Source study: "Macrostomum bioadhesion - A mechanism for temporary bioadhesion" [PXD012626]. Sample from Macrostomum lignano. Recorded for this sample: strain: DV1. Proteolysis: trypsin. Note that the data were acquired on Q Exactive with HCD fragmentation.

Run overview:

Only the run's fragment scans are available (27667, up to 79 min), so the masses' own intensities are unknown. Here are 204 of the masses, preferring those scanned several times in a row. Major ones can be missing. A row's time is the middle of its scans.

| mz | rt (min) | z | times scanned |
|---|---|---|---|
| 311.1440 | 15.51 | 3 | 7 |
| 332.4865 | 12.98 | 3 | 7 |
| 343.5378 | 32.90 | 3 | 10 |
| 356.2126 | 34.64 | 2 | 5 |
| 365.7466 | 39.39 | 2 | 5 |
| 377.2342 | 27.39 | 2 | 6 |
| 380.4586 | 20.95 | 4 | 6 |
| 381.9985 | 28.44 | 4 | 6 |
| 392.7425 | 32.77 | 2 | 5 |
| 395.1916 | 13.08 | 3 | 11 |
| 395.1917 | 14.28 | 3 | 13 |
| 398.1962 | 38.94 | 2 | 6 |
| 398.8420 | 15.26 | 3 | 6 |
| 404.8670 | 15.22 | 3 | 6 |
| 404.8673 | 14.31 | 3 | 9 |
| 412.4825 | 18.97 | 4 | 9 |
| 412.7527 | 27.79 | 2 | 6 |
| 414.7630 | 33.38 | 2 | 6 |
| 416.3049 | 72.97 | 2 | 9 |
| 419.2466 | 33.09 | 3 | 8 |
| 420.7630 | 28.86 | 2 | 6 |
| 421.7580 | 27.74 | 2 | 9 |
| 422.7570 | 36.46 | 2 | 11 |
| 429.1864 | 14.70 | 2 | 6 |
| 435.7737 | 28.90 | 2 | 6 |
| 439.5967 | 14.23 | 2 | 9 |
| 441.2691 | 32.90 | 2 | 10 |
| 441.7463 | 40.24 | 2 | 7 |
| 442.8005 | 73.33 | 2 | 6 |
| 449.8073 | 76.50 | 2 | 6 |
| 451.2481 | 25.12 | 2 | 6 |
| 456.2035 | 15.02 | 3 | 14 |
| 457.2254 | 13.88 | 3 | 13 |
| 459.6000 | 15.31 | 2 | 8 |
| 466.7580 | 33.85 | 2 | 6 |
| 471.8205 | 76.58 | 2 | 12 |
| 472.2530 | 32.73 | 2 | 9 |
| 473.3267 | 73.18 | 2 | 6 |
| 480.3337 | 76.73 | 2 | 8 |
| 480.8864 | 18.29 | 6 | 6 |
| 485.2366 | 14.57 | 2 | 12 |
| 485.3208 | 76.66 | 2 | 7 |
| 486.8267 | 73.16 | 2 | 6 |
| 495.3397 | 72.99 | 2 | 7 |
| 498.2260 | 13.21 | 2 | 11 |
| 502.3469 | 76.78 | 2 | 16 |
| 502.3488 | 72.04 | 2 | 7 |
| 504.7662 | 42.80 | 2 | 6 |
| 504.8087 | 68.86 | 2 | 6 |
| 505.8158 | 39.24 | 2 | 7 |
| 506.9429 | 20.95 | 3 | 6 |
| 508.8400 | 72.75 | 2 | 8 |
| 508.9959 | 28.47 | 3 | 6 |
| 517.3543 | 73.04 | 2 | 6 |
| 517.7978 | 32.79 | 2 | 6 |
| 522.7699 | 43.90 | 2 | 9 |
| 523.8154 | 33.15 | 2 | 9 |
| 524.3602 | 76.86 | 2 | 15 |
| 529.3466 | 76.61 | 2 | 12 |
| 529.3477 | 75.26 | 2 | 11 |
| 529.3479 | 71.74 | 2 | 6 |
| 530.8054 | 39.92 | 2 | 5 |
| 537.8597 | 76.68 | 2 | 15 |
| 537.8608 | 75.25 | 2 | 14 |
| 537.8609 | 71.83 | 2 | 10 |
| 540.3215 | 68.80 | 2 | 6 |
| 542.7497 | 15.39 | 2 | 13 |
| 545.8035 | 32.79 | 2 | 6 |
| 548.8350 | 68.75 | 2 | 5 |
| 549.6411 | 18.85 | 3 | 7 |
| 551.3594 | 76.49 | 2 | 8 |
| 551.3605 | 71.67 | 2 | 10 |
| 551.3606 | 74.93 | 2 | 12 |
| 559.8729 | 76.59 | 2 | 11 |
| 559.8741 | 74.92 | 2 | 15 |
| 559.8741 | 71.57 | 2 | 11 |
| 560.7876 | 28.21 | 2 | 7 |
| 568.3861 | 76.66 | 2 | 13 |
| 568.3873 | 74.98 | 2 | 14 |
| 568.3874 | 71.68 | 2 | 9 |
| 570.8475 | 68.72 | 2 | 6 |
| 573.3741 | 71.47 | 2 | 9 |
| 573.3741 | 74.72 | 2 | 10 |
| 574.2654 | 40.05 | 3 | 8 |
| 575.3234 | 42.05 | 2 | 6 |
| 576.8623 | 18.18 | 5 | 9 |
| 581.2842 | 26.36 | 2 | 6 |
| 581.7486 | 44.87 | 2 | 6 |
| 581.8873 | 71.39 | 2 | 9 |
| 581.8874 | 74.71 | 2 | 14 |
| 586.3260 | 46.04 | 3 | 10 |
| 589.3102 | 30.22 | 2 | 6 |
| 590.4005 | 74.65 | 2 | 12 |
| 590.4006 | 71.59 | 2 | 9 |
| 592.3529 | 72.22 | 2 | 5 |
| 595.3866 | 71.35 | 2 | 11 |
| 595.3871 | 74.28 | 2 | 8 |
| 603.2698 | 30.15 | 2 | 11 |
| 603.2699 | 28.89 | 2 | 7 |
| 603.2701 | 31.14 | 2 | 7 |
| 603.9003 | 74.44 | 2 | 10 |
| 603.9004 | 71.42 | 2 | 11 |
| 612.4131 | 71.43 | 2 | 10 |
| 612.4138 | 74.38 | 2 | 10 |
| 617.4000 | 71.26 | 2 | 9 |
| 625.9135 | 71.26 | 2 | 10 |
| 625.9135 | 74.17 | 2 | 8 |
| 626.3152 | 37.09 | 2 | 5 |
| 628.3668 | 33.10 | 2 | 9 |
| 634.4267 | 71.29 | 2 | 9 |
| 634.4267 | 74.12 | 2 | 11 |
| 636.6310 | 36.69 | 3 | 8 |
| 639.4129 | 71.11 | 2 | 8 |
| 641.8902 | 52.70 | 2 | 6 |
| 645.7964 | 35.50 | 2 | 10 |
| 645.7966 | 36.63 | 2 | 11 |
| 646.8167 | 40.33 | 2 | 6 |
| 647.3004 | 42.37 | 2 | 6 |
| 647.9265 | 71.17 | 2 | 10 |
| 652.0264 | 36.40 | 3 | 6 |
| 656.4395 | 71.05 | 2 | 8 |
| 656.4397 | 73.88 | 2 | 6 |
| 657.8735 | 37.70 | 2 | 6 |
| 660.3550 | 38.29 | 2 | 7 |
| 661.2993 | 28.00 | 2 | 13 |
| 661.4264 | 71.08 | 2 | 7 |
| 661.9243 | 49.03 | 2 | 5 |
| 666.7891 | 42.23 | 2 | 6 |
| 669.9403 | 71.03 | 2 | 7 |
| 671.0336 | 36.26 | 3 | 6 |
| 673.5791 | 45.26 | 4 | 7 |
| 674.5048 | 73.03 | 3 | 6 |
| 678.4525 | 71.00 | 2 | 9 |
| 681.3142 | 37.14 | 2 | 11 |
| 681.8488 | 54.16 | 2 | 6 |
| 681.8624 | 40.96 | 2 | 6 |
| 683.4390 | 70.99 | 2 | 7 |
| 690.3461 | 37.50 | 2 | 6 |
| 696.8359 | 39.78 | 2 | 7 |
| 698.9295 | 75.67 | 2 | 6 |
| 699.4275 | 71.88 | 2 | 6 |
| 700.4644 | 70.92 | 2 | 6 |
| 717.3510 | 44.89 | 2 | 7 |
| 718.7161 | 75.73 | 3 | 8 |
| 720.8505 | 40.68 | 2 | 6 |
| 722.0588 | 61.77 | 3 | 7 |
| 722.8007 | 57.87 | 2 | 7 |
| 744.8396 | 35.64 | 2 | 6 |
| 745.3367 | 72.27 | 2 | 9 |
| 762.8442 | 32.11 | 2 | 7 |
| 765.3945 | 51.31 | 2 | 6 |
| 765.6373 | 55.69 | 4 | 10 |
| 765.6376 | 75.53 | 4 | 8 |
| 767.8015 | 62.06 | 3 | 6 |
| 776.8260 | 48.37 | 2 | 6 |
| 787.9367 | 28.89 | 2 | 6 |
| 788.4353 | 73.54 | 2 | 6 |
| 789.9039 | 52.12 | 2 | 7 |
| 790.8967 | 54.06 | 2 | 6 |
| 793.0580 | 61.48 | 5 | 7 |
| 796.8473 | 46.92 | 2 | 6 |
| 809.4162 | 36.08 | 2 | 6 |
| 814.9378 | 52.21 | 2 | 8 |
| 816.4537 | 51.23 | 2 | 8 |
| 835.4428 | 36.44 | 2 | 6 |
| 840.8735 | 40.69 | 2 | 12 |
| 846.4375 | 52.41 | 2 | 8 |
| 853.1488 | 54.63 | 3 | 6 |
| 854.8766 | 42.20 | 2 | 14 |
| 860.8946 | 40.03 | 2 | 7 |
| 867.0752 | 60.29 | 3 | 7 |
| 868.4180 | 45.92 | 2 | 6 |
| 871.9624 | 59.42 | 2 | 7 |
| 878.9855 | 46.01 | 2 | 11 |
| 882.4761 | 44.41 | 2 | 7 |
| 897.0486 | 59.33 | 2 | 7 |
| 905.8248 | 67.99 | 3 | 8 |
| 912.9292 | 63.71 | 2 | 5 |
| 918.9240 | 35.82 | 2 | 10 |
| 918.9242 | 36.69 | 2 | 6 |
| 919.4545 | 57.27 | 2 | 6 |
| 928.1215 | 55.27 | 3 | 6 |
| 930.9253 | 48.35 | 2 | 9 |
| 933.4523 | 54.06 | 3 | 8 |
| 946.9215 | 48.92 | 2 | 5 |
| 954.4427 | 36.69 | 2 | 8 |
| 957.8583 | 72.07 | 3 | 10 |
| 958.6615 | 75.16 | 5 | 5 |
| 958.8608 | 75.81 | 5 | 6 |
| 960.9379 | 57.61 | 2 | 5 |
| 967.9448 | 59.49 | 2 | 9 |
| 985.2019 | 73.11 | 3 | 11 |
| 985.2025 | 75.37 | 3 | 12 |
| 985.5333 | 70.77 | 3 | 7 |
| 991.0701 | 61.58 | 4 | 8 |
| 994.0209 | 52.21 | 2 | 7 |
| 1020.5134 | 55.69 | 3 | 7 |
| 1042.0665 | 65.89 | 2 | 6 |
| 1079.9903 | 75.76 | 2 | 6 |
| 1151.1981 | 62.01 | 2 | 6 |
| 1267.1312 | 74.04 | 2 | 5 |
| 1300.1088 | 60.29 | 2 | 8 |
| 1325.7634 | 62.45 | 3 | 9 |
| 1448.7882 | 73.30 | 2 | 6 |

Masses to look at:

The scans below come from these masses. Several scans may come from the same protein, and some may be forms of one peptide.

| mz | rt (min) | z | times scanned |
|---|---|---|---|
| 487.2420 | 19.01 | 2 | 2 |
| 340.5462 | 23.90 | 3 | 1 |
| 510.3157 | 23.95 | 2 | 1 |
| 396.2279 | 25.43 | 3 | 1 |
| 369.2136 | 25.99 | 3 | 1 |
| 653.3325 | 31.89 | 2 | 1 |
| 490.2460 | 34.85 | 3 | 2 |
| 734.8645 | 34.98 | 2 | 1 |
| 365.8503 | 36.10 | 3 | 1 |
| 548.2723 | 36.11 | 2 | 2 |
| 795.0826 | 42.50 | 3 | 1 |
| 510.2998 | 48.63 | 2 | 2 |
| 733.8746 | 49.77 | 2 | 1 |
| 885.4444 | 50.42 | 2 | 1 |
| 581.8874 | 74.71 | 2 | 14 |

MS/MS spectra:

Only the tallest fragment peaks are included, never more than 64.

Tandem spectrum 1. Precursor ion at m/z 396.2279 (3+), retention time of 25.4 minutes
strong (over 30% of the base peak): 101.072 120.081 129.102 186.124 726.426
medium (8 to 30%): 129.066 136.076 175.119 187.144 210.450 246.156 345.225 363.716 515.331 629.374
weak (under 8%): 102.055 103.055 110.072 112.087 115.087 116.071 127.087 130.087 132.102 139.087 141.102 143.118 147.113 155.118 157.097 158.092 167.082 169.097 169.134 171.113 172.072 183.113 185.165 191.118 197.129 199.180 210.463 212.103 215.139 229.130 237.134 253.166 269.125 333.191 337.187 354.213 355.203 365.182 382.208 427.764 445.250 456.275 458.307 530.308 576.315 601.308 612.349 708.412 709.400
Peptide call: GAFGKPNGLVAR
Confidence: very high, 99%
Source protein: P-type phospholipid transporter (A0A1I8JBR7)
Fragment annotation: {"imm. F": 120.081, "y7": 726.426, "a2": 101.072, "int. GK": 186.124, "y1": 175.119, "y7++": 363.716, "y3": 345.225, "b2": 129.066, "y6": 629.374, "y5": 515.331, "y2": 246.156, "int. PNG": 269.125, "int. PN": 212.103, "y1-NH3": 158.092, "y7-NH3": 709.400, "int. GL-CO": 143.118, "y8++": 427.764, "y2-NH3": 229.130, "y9++": 456.275, "int. PNGL": 382.208, "y7-NH3++": 355.203, "y4": 458.307, "y6-NH3": 612.349, "imm. R-NH3": 112.087, "int. GL": 171.113, "int. FGK": 333.191, "int. NG": 172.072}

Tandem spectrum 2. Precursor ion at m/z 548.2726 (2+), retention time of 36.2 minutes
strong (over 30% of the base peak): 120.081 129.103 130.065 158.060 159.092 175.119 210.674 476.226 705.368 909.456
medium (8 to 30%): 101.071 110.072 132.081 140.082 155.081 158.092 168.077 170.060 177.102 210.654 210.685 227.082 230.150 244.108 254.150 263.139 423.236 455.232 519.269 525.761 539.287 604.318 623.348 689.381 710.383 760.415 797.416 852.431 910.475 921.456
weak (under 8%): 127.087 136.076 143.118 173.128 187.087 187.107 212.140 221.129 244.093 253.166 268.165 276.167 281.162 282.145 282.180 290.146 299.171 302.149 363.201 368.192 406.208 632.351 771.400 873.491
Peptide call: WGFTKWDR
Confidence: very high, 99%
Source protein: P-type phospholipid transporter (A0A1I8JBR7)
Fragment annotation: {"imm. W": 159.092, "imm. F": 120.081, "y1": 175.119, "y3": 476.226, "y7": 909.456, "y5": 705.368, "y4": 604.318, "b2": 244.108, "y6": 852.431, "y7++": 455.232, "y1-NH3": 158.092, "y2": 290.146, "b5-NH3++": 302.149}

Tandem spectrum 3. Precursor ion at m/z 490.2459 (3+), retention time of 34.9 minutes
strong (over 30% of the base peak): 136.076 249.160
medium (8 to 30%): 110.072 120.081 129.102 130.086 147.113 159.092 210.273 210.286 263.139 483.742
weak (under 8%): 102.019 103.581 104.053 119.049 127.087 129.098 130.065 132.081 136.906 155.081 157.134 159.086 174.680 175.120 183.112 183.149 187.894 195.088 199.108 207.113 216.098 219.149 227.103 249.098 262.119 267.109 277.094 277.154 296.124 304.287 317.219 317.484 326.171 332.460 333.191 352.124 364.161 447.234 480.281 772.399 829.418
Peptide call: YLPEHGPLDNWK
Confidence: very high, 99%
Source protein: P-type phospholipid transporter (A0A1I8JBR7)
Fragment annotation: {"imm. Y": 136.076, "a2": 249.160, "imm. H": 110.072, "imm. W": 159.092, "y1-H2O": 129.102, "y1": 147.113, "y1-NH3": 130.086, "y8++": 483.742, "y7": 829.418, "int. PE-CO": 199.108, "int. HG": 195.088, "y2": 333.191, "int. PEH": 364.161, "int. GP": 155.081, "y6": 772.399, "int. PE": 227.103, "int. EH": 267.109, "int. GP-CO": 127.087, "y3": 447.234, "b2": 277.154, "int. EH-H2O": 249.098, "int. PLD": 326.171}

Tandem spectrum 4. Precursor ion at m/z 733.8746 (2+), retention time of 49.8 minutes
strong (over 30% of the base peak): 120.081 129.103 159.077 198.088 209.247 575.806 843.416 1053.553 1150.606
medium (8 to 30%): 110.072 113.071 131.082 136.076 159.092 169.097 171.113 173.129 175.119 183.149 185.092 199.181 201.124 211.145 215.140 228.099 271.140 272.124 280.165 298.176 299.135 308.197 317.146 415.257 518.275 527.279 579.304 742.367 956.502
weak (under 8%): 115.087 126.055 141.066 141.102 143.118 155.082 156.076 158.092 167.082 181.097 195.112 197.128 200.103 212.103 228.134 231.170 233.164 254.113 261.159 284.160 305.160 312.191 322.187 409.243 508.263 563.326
Peptide call: ASGTPPLTYAWFR
Confidence: very high, 99%
Source protein: Contactin (BOX15_Mlig029550g1, A0A267ELW5)
Fragment annotation: {"y9++": 575.806, "y9": 1150.606, "y8": 1053.553, "imm. F": 120.081, "y6": 843.416, "b2": 159.077, "b3-H2O": 198.088, "a2": 131.082, "int. PL-CO": 183.149, "y1": 175.119, "y8++": 527.279, "imm. Y": 136.076, "y5": 742.367, "imm. W": 159.092, "y7": 956.502, "int. PL": 211.145, "b4-H2O": 299.135, "y4": 579.304, "b4": 317.146, "y8-H2O++": 518.275, "int. PPL": 308.197, "int. LT": 215.140, "b2-H2O": 141.066, "y3": 508.263, "int. PLT": 312.191, "int. LT-H2O": 197.128, "y1-NH3": 158.092, "y2-NH3": 305.160, "y2": 322.187, "int. TPPL": 409.243, "int. PP": 195.112}

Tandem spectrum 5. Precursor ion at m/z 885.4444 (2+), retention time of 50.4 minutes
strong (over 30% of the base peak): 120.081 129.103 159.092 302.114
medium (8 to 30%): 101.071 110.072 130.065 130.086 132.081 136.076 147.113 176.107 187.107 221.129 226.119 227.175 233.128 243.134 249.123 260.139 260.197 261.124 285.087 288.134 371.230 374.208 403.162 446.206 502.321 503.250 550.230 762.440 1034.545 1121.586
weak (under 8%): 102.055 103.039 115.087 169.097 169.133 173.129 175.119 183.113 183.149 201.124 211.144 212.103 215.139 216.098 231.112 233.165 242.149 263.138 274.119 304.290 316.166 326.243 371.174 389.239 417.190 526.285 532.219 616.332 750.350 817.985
Peptide call: FTWDVSGSQPYLEIK
Confidence: very high, 99%
Source protein: Contactin (BOX15_Mlig029550g1, A0A267ELW5)
Fragment annotation: {"imm. W": 159.092, "imm. F": 120.081, "int. WD": 302.114, "y1-H2O": 129.103, "imm. Y": 136.076, "a2": 221.129, "y6": 762.440, "b2": 249.123, "int. PYLE": 503.250, "int. TWD": 403.162, "y10": 1121.586, "y1": 147.113, "y2": 260.197, "y1-NH3": 130.086, "b4": 550.230, "y3-H2O": 371.230, "int. QP": 226.119, "int. PYL": 374.208, "int. LE": 243.134, "int. PY": 261.124, "int. TW": 288.134, "y4": 502.321, "y9": 1034.545, "imm. Q": 101.071, "int. PY-CO": 233.128, "int. VS": 187.107, "int. TW-CO": 260.139, "b3-H2O": 417.190, "int. PYLEI": 616.332, "y3": 389.239, "b2-H2O": 231.112, "int. SQ": 216.098, "int. LE-CO": 215.139, "int. WD-CO": 274.119, "imm. E": 102.055, "b4-H2O": 532.219, "int. VS-H2O": 169.097}

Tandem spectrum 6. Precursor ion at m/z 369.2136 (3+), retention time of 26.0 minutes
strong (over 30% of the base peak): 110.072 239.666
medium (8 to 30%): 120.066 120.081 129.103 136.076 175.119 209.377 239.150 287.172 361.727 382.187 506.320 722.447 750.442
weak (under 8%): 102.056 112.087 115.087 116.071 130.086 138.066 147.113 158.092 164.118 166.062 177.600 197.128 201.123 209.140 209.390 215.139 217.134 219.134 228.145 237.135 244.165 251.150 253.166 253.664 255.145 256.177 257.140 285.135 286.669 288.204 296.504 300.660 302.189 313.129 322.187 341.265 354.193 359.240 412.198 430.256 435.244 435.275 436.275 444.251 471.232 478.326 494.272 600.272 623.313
Peptide call: VRLHPFHVT
Confidence: very high, 98%
Source protein: P-type phospholipid transporter (A0A1I8JBR7)
Fragment annotation: {"imm. H": 110.072, "b4": 506.320, "b6": 750.442, "imm. F": 120.081, "a6": 722.447, "y1": 120.066, "b2-NH3": 239.150, "int. HPF": 382.187, "b2": 256.177, "a4": 478.326, "y1-H2O": 102.056, "int. FH": 285.135, "int. HV-CO": 209.140, "int. FH-CO": 257.140, "a3": 341.265, "int. HV": 237.135, "imm. R-NH3": 112.087, "b4++": 253.664, "b7-H2O++": 435.244, "y5++": 300.660, "int. LH": 251.150, "b5++": 302.189, "y2": 219.134, "y2-H2O": 201.123, "b7++": 444.251}

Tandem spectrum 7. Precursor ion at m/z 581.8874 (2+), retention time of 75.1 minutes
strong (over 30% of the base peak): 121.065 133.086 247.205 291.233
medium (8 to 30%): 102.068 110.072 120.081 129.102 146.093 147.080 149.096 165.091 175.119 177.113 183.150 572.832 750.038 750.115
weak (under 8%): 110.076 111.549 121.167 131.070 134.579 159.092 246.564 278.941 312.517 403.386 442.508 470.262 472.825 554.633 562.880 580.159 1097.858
Peptide call: no confident match

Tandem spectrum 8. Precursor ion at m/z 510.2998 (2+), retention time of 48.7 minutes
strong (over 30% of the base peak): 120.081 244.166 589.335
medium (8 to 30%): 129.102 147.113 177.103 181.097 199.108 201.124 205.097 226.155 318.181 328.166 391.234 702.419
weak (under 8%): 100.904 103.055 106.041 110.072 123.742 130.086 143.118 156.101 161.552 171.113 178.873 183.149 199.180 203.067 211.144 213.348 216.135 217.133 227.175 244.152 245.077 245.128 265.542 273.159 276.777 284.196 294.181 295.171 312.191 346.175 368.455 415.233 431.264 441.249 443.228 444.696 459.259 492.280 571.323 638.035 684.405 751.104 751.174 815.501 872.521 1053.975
Peptide call: FGILPTFPK
Confidence: very high, 99%
Source protein: Contactin (BOX15_Mlig029550g1, A0A267ELW5)
Fragment annotation: {"imm. F": 120.081, "y2": 244.166, "y5": 589.335, "b2": 205.097, "b3": 318.181, "int. PT-H2O": 181.097, "y6": 702.419, "int. PTF-H2O": 328.166, "y3": 391.234, "y2-H2O": 226.155, "a2": 177.103, "y1": 147.113, "int. PT": 199.108, "y1-H2O": 129.102, "int. IL-CO": 199.180, "y8": 872.521, "int. PTF": 346.175, "int. LPT-H2O": 294.181, "int. GI": 171.113, "int. GI-CO": 143.118, "b4": 431.264, "int. LPTF": 459.259, "y4": 492.280, "y5++": 295.171, "y5-H2O": 571.323, "y1-NH3": 130.086, "int. LPT": 312.191, "int. FP": 245.128, "int. IL": 227.175, "int. GIL": 284.196, "int. FP-CO": 217.133, "int. LP": 211.144, "int. LP-CO": 183.149, "y6-H2O": 684.405, "y7": 815.501, "int. PTFP": 443.228}

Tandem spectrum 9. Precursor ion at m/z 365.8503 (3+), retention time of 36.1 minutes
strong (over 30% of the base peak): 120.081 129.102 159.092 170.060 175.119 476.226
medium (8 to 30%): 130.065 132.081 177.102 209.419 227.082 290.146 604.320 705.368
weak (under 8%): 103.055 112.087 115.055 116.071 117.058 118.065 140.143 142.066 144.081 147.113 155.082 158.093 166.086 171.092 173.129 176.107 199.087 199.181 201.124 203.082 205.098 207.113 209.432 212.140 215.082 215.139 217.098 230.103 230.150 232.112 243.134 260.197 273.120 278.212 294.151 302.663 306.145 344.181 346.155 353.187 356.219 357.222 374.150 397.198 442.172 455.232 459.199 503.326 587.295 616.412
Same neutral mass as scan 2, in a different charge state and at about the same time. Shared peaks include scan 2's y1, y2, y3, y4, y5 and y7++.
Peptide call: WGFTKWDR
Confidence: very high, 99%
Source protein: P-type phospholipid transporter (A0A1I8JBR7)
Fragment annotation: {"imm. W": 159.092, "y3": 476.226, "imm. F": 120.081, "y1": 175.119, "y2": 290.146, "y5": 705.368, "y4": 604.320, "y3-NH3++": 230.103, "y5++": 353.187, "y2-NH3": 273.120, "y4++": 302.663, "y3-NH3": 459.199, "y4-NH3++": 294.151, "y1-NH3": 158.093, "imm. R-NH3": 112.087, "y7++": 455.232, "y4-NH3": 587.295, "int. GFT": 306.145, "y5-H2O++": 344.181}

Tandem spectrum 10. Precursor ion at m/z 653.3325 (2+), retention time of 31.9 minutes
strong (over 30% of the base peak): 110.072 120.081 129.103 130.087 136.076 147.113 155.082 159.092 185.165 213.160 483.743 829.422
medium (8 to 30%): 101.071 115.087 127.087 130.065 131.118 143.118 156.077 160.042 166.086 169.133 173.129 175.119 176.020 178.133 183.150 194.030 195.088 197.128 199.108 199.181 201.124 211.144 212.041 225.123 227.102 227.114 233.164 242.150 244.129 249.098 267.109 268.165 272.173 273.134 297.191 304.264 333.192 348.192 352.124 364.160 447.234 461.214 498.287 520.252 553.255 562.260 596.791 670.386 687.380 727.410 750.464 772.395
Against scan 3, this peptide measures about 163.07 Da lighter. Shared peaks include scan 3's y1, y2, y3, y6, y7 and y8++.
Peptide call: LPEHGPLDNWK
Confidence: very high, 99%
Source protein: P-type phospholipid transporter (A0A1I8JBR7)
Fragment annotation: {"y1-H2O": 129.103, "imm. H": 110.072, "imm. W": 159.092, "y1": 147.113, "y1-NH3": 130.087, "y8++": 483.743, "y7": 829.422, "a2": 183.150, "y10++": 596.791, "b2": 211.144, "y3": 447.234, "y2": 333.192, "int. PEH": 364.160, "y6": 772.395, "int. GPL": 268.165, "y4": 562.260}

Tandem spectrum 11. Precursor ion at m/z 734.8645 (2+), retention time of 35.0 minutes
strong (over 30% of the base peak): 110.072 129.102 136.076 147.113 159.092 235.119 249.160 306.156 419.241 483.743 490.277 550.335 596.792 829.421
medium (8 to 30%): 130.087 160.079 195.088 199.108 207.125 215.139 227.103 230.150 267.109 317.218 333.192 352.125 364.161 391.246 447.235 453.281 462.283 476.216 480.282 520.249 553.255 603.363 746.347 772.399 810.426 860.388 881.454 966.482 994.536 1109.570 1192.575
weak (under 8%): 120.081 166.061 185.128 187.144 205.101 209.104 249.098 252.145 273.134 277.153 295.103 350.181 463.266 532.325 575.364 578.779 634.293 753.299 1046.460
Same neutral mass as scan 3, at another charge and at about the same time. The peaks in common include scan 3's b2, y1, y2, y3, y6, y7 and y8++.
Peptide call: YLPEHGPLDNWK
Confidence: very high, 99%
Source protein: P-type phospholipid transporter (A0A1I8JBR7)
Fragment annotation: {"imm. Y": 136.076, "y1-H2O": 129.102, "a2": 249.160, "imm. H": 110.072, "y8++": 483.743, "y7": 829.421, "imm. W": 159.092, "y10++": 596.792, "y1": 147.113, "y8": 966.482, "y6": 772.399, "y1-NH3": 130.087, "y10": 1192.575, "int. PEH": 364.161, "y3": 447.235, "y2": 333.192, "b2": 277.153}

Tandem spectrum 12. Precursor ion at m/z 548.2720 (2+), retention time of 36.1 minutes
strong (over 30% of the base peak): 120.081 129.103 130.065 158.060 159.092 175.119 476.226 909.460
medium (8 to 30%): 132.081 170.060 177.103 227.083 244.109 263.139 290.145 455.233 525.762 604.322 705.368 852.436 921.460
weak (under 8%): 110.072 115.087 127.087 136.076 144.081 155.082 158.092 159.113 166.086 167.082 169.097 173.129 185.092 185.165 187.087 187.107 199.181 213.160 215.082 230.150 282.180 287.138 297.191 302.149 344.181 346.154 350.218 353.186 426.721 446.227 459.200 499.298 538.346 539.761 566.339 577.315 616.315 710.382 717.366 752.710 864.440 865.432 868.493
Same neutral mass as scan 9, in a different charge state and at about the same time. The peaks in common include scan 9's y1, y2, y3, y4, y5, y5++ and y7++.
Peptide call: WGFTKWDR
Confidence: very high, 99%
Source protein: P-type phospholipid transporter (A0A1I8JBR7)
Fragment annotation: {"imm. W": 159.092, "imm. F": 120.081, "y1": 175.119, "y7": 909.460, "y3": 476.226, "y5": 705.368, "b2": 244.109, "y4": 604.322, "y6": 852.436, "y7++": 455.233, "y2": 290.145, "y6++": 426.721, "int. TK": 230.150, "b5-NH3++": 302.149, "y7-H2O++": 446.227, "y5++": 353.186, "y5-H2O++": 344.181, "y3-NH3": 459.200, "y1-NH3": 158.092, "parent-NH3++": 539.761}

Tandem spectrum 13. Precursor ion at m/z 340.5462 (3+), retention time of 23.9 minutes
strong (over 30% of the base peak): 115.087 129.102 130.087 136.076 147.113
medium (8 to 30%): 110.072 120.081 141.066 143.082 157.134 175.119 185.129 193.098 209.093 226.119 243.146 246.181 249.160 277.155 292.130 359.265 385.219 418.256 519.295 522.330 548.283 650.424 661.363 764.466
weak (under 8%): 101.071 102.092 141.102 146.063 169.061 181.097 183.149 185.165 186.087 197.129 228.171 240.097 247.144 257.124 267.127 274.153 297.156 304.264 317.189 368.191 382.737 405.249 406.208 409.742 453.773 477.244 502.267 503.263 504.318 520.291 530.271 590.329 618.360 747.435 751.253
Peptide call: IAANKYLVK
Confidence: very high, 99%
Source protein: P-type phospholipid transporter (A0A1I8JBR7)
Fragment annotation: {"y1-H2O": 129.102, "y1-NH3": 130.087, "y1": 147.113, "imm. Y": 136.076, "int. AA-CO": 115.087, "y2": 246.181, "a2": 157.134, "y4": 522.330, "int. YL": 277.155, "int. AA": 143.082, "int. NK": 243.146, "y5": 650.424, "y3": 359.265, "b2": 185.129, "b6": 661.363, "int. YL-CO": 249.160, "y6": 764.466, "int. NKYL": 519.295, "int. AANK": 385.219, "y7++": 418.256, "y6++": 382.737, "int. NKY": 406.208, "int. AN": 186.087, "y8++": 453.773, "a3": 228.171, "int. AAN": 257.124, "int. ANKY": 477.244, "y4-H2O": 504.318, "y7-NH3++": 409.742, "int. KYL": 405.249, "y6-NH3": 747.435}

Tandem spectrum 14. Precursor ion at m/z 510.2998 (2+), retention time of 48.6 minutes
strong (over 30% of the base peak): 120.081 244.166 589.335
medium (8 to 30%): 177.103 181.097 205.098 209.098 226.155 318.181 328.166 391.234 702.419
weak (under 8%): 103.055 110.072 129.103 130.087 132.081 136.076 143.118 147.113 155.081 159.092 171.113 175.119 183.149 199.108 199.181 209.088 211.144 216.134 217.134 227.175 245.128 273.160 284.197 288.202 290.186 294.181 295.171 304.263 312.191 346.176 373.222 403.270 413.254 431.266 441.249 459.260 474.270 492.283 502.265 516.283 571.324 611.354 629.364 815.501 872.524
The same precursor as scan 8 and at about the same time. Shared peaks include scan 8's y2, y3, y4, y5, y5++, y6, y7 and y8.
Peptide call: FGILPTFPK
Confidence: very high, 99%
Source protein: Contactin (BOX15_Mlig029550g1, A0A267ELW5)
Fragment annotation: {"imm. F": 120.081, "y2": 244.166, "y5": 589.335, "b2": 205.098, "y3": 391.234, "b3": 318.181, "int. PT-H2O": 181.097, "y6": 702.419, "int. PTF-H2O": 328.166, "a2": 177.103, "y2-H2O": 226.155, "y1-H2O": 129.103, "y1": 147.113, "int. PT": 199.108, "y8": 872.524, "int. IL-CO": 199.181, "int. PTF": 346.176, "int. GI": 171.113, "b4": 431.266, "int. GI-CO": 143.118, "y4": 492.283, "y5-H2O": 571.324, "y5++": 295.171, "int. LPT-H2O": 294.181, "int. LPTF": 459.260, "y1-NH3": 130.087, "int. LPT": 312.191, "int. LP": 211.144, "int. GIL": 284.197, "int. FP": 245.128, "int. LP-CO": 183.149, "y7": 815.501, "b6-H2O": 611.354, "a4": 403.270, "int. IL": 227.175, "int. FP-CO": 217.134, "y4-H2O": 474.270, "b6": 629.364, "b4-H2O": 413.254, "a3": 290.186, "y3-H2O": 373.222}

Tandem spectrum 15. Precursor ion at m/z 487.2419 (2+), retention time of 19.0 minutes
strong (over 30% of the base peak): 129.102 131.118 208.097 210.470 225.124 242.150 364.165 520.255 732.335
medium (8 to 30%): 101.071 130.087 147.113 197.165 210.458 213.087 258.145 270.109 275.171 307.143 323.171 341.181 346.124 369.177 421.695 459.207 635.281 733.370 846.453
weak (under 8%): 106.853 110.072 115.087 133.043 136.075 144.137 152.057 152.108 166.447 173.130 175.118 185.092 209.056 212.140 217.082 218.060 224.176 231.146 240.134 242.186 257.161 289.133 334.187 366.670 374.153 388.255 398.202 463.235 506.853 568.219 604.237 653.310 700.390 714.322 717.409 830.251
Peptide call: LQPDGVGC(+57.02)K
Confidence: very high, 99%
Source protein: P-type phospholipid transporter (A0A1I8JBR7)
Fragment annotation: {"y1-H2O": 129.102, "y7": 732.335, "y3": 364.165, "b2": 242.150, "y5": 520.255, "b2-NH3": 225.124, "y1": 147.113, "y2": 307.143, "int. PDG": 270.109, "y1-NH3": 130.087, "y6": 635.281, "int. PDGV": 369.177, "imm. Q": 101.071, "y8-H2O++": 421.695, "y7++": 366.670, "y7-H2O": 714.322, "y4": 463.235, "imm. C(cam)": 133.043, "y2-H2O": 289.133}

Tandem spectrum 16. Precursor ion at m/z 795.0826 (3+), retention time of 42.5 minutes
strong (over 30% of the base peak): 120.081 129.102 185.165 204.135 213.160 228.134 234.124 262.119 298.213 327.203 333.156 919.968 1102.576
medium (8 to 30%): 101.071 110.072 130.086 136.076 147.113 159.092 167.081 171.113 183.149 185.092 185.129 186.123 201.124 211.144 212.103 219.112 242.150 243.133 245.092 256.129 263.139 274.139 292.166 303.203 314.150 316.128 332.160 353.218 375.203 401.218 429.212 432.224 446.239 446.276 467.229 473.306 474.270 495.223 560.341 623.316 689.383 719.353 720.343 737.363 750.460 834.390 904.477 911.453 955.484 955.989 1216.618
Peptide call: VLNFAPSFYKNPTSQESGLVGK
Confidence: very high, 99%
Source protein: Contactin (BOX15_Mlig029550g1, A0A267ELW5)
Fragment annotation: {"a2": 185.165, "y1-H2O": 129.102, "imm. F": 120.081, "b2": 213.160, "int. NF": 262.119, "y2": 204.135, "y11": 1102.576, "int. NFA": 333.156, "b3": 327.203, "int. NF-CO": 234.124, "int. LN": 228.134, "y17++": 919.968, "y3": 303.203, "imm. Y": 136.076, "int. PSF": 332.160, "int. LNF": 375.203, "int. PSF-H2O": 314.150, "int. PS": 185.092, "y12": 1216.618, "y6": 560.341, "y18++ 13C": 955.989, "y9": 904.477, "y1": 147.113, "int. YK": 292.166, "int. PSFYK": 623.316, "int. PSFY": 495.223, "int. PSFYKN": 737.363, "int. APS": 256.129, "y18++": 955.484, "int. LNFA": 446.239, "imm. Q": 101.071, "y1-NH3": 130.086, "int. PS-H2O": 167.081, "y7": 689.383, "int. FA": 219.112, "a4": 446.276, "y2-H2O": 186.123, "y5": 473.306, "int. GL": 171.113, "y17-NH3++": 911.453, "int. NP": 212.103, "b4": 474.270}

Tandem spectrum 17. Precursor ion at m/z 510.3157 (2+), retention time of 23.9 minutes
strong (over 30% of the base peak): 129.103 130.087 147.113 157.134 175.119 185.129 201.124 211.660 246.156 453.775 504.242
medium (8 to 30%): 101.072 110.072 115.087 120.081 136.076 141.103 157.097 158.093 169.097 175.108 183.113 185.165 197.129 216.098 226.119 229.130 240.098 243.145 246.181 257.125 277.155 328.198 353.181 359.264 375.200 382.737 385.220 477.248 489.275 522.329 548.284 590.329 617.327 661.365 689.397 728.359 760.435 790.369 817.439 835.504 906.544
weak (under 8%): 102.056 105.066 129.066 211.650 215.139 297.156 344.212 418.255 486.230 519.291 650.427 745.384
Same neutral mass as scan 13, at another charge and at about the same time. Recurring here: scan 13's y1, y2, y3, y4, y5, y6++, y7++ and y8++.
Peptide call: IAANKYLVK
Confidence: very high, 99%
Source protein: P-type phospholipid transporter (A0A1I8JBR7)
Fragment annotation: {"y1-H2O": 129.103, "a2": 157.134, "y1-NH3": 130.087, "b2": 185.129, "y1": 147.113, "y8++": 453.775, "y7": 835.504, "b6": 661.365, "y8": 906.544, "imm. Y": 136.076, "y2": 246.181, "y4": 522.329, "int. AAN": 257.125, "y6++": 382.737, "int. AANK": 385.220, "y3": 359.264, "b4-NH3": 353.181, "int. ANKY": 477.248, "y7++": 418.255, "int. NKYL": 519.291, "y5": 650.427}

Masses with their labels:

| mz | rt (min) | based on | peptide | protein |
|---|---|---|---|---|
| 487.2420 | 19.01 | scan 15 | LQPDGVGC(+57.02)K | P-type phospholipid transporter (A0A1I8JBR7) |
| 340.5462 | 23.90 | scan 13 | IAANKYLVK | P-type phospholipid transporter (A0A1I8JBR7) |
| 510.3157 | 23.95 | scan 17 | IAANKYLVK | P-type phospholipid transporter (A0A1I8JBR7) |
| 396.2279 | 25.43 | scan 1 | GAFGKPNGLVAR | P-type phospholipid transporter (A0A1I8JBR7) |
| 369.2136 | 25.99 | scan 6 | VRLHPFHVT | P-type phospholipid transporter (A0A1I8JBR7) |
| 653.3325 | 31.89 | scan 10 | LPEHGPLDNWK | P-type phospholipid transporter (A0A1I8JBR7) |
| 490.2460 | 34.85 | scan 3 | YLPEHGPLDNWK | P-type phospholipid transporter (A0A1I8JBR7) |
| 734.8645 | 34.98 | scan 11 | YLPEHGPLDNWK | P-type phospholipid transporter (A0A1I8JBR7) |
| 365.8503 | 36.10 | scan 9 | WGFTKWDR | P-type phospholipid transporter (A0A1I8JBR7) |
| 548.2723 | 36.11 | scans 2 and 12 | WGFTKWDR | P-type phospholipid transporter (A0A1I8JBR7) |
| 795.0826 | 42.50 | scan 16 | VLNFAPSFYKNPTSQESGLVGK | Contactin (A0A267ELW5) |
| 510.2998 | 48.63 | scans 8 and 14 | FGILPTFPK | Contactin (A0A267ELW5) |
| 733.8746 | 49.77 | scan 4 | ASGTPPLTYAWFR | Contactin (A0A267ELW5) |
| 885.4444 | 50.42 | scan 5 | FTWDVSGSQPYLEIK | Contactin (A0A267ELW5) |
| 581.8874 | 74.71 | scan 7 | likely a PEG-type polymer or detergent, one of a series with steps of C2H4O | - |

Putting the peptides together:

- Scans 1, 2, 3, 6, 9, 10, 11, 12, 13, 15 and 17: 7 peptides of P-type phospholipid transporter (A0A1I8JBR7). These scans cover residues 1155-1163, 1174-1182, 1202-1213, 1256-1263 and 1275-1295 of its 3644 residues.
- Scans 4, 5, 8, 14 and 16: 4 peptides of Contactin (BOX15_Mlig029550g1, A0A267ELW5). These scans cover residues 315-323, 559-571, 591-605 and 634-655 of its 1344 residues.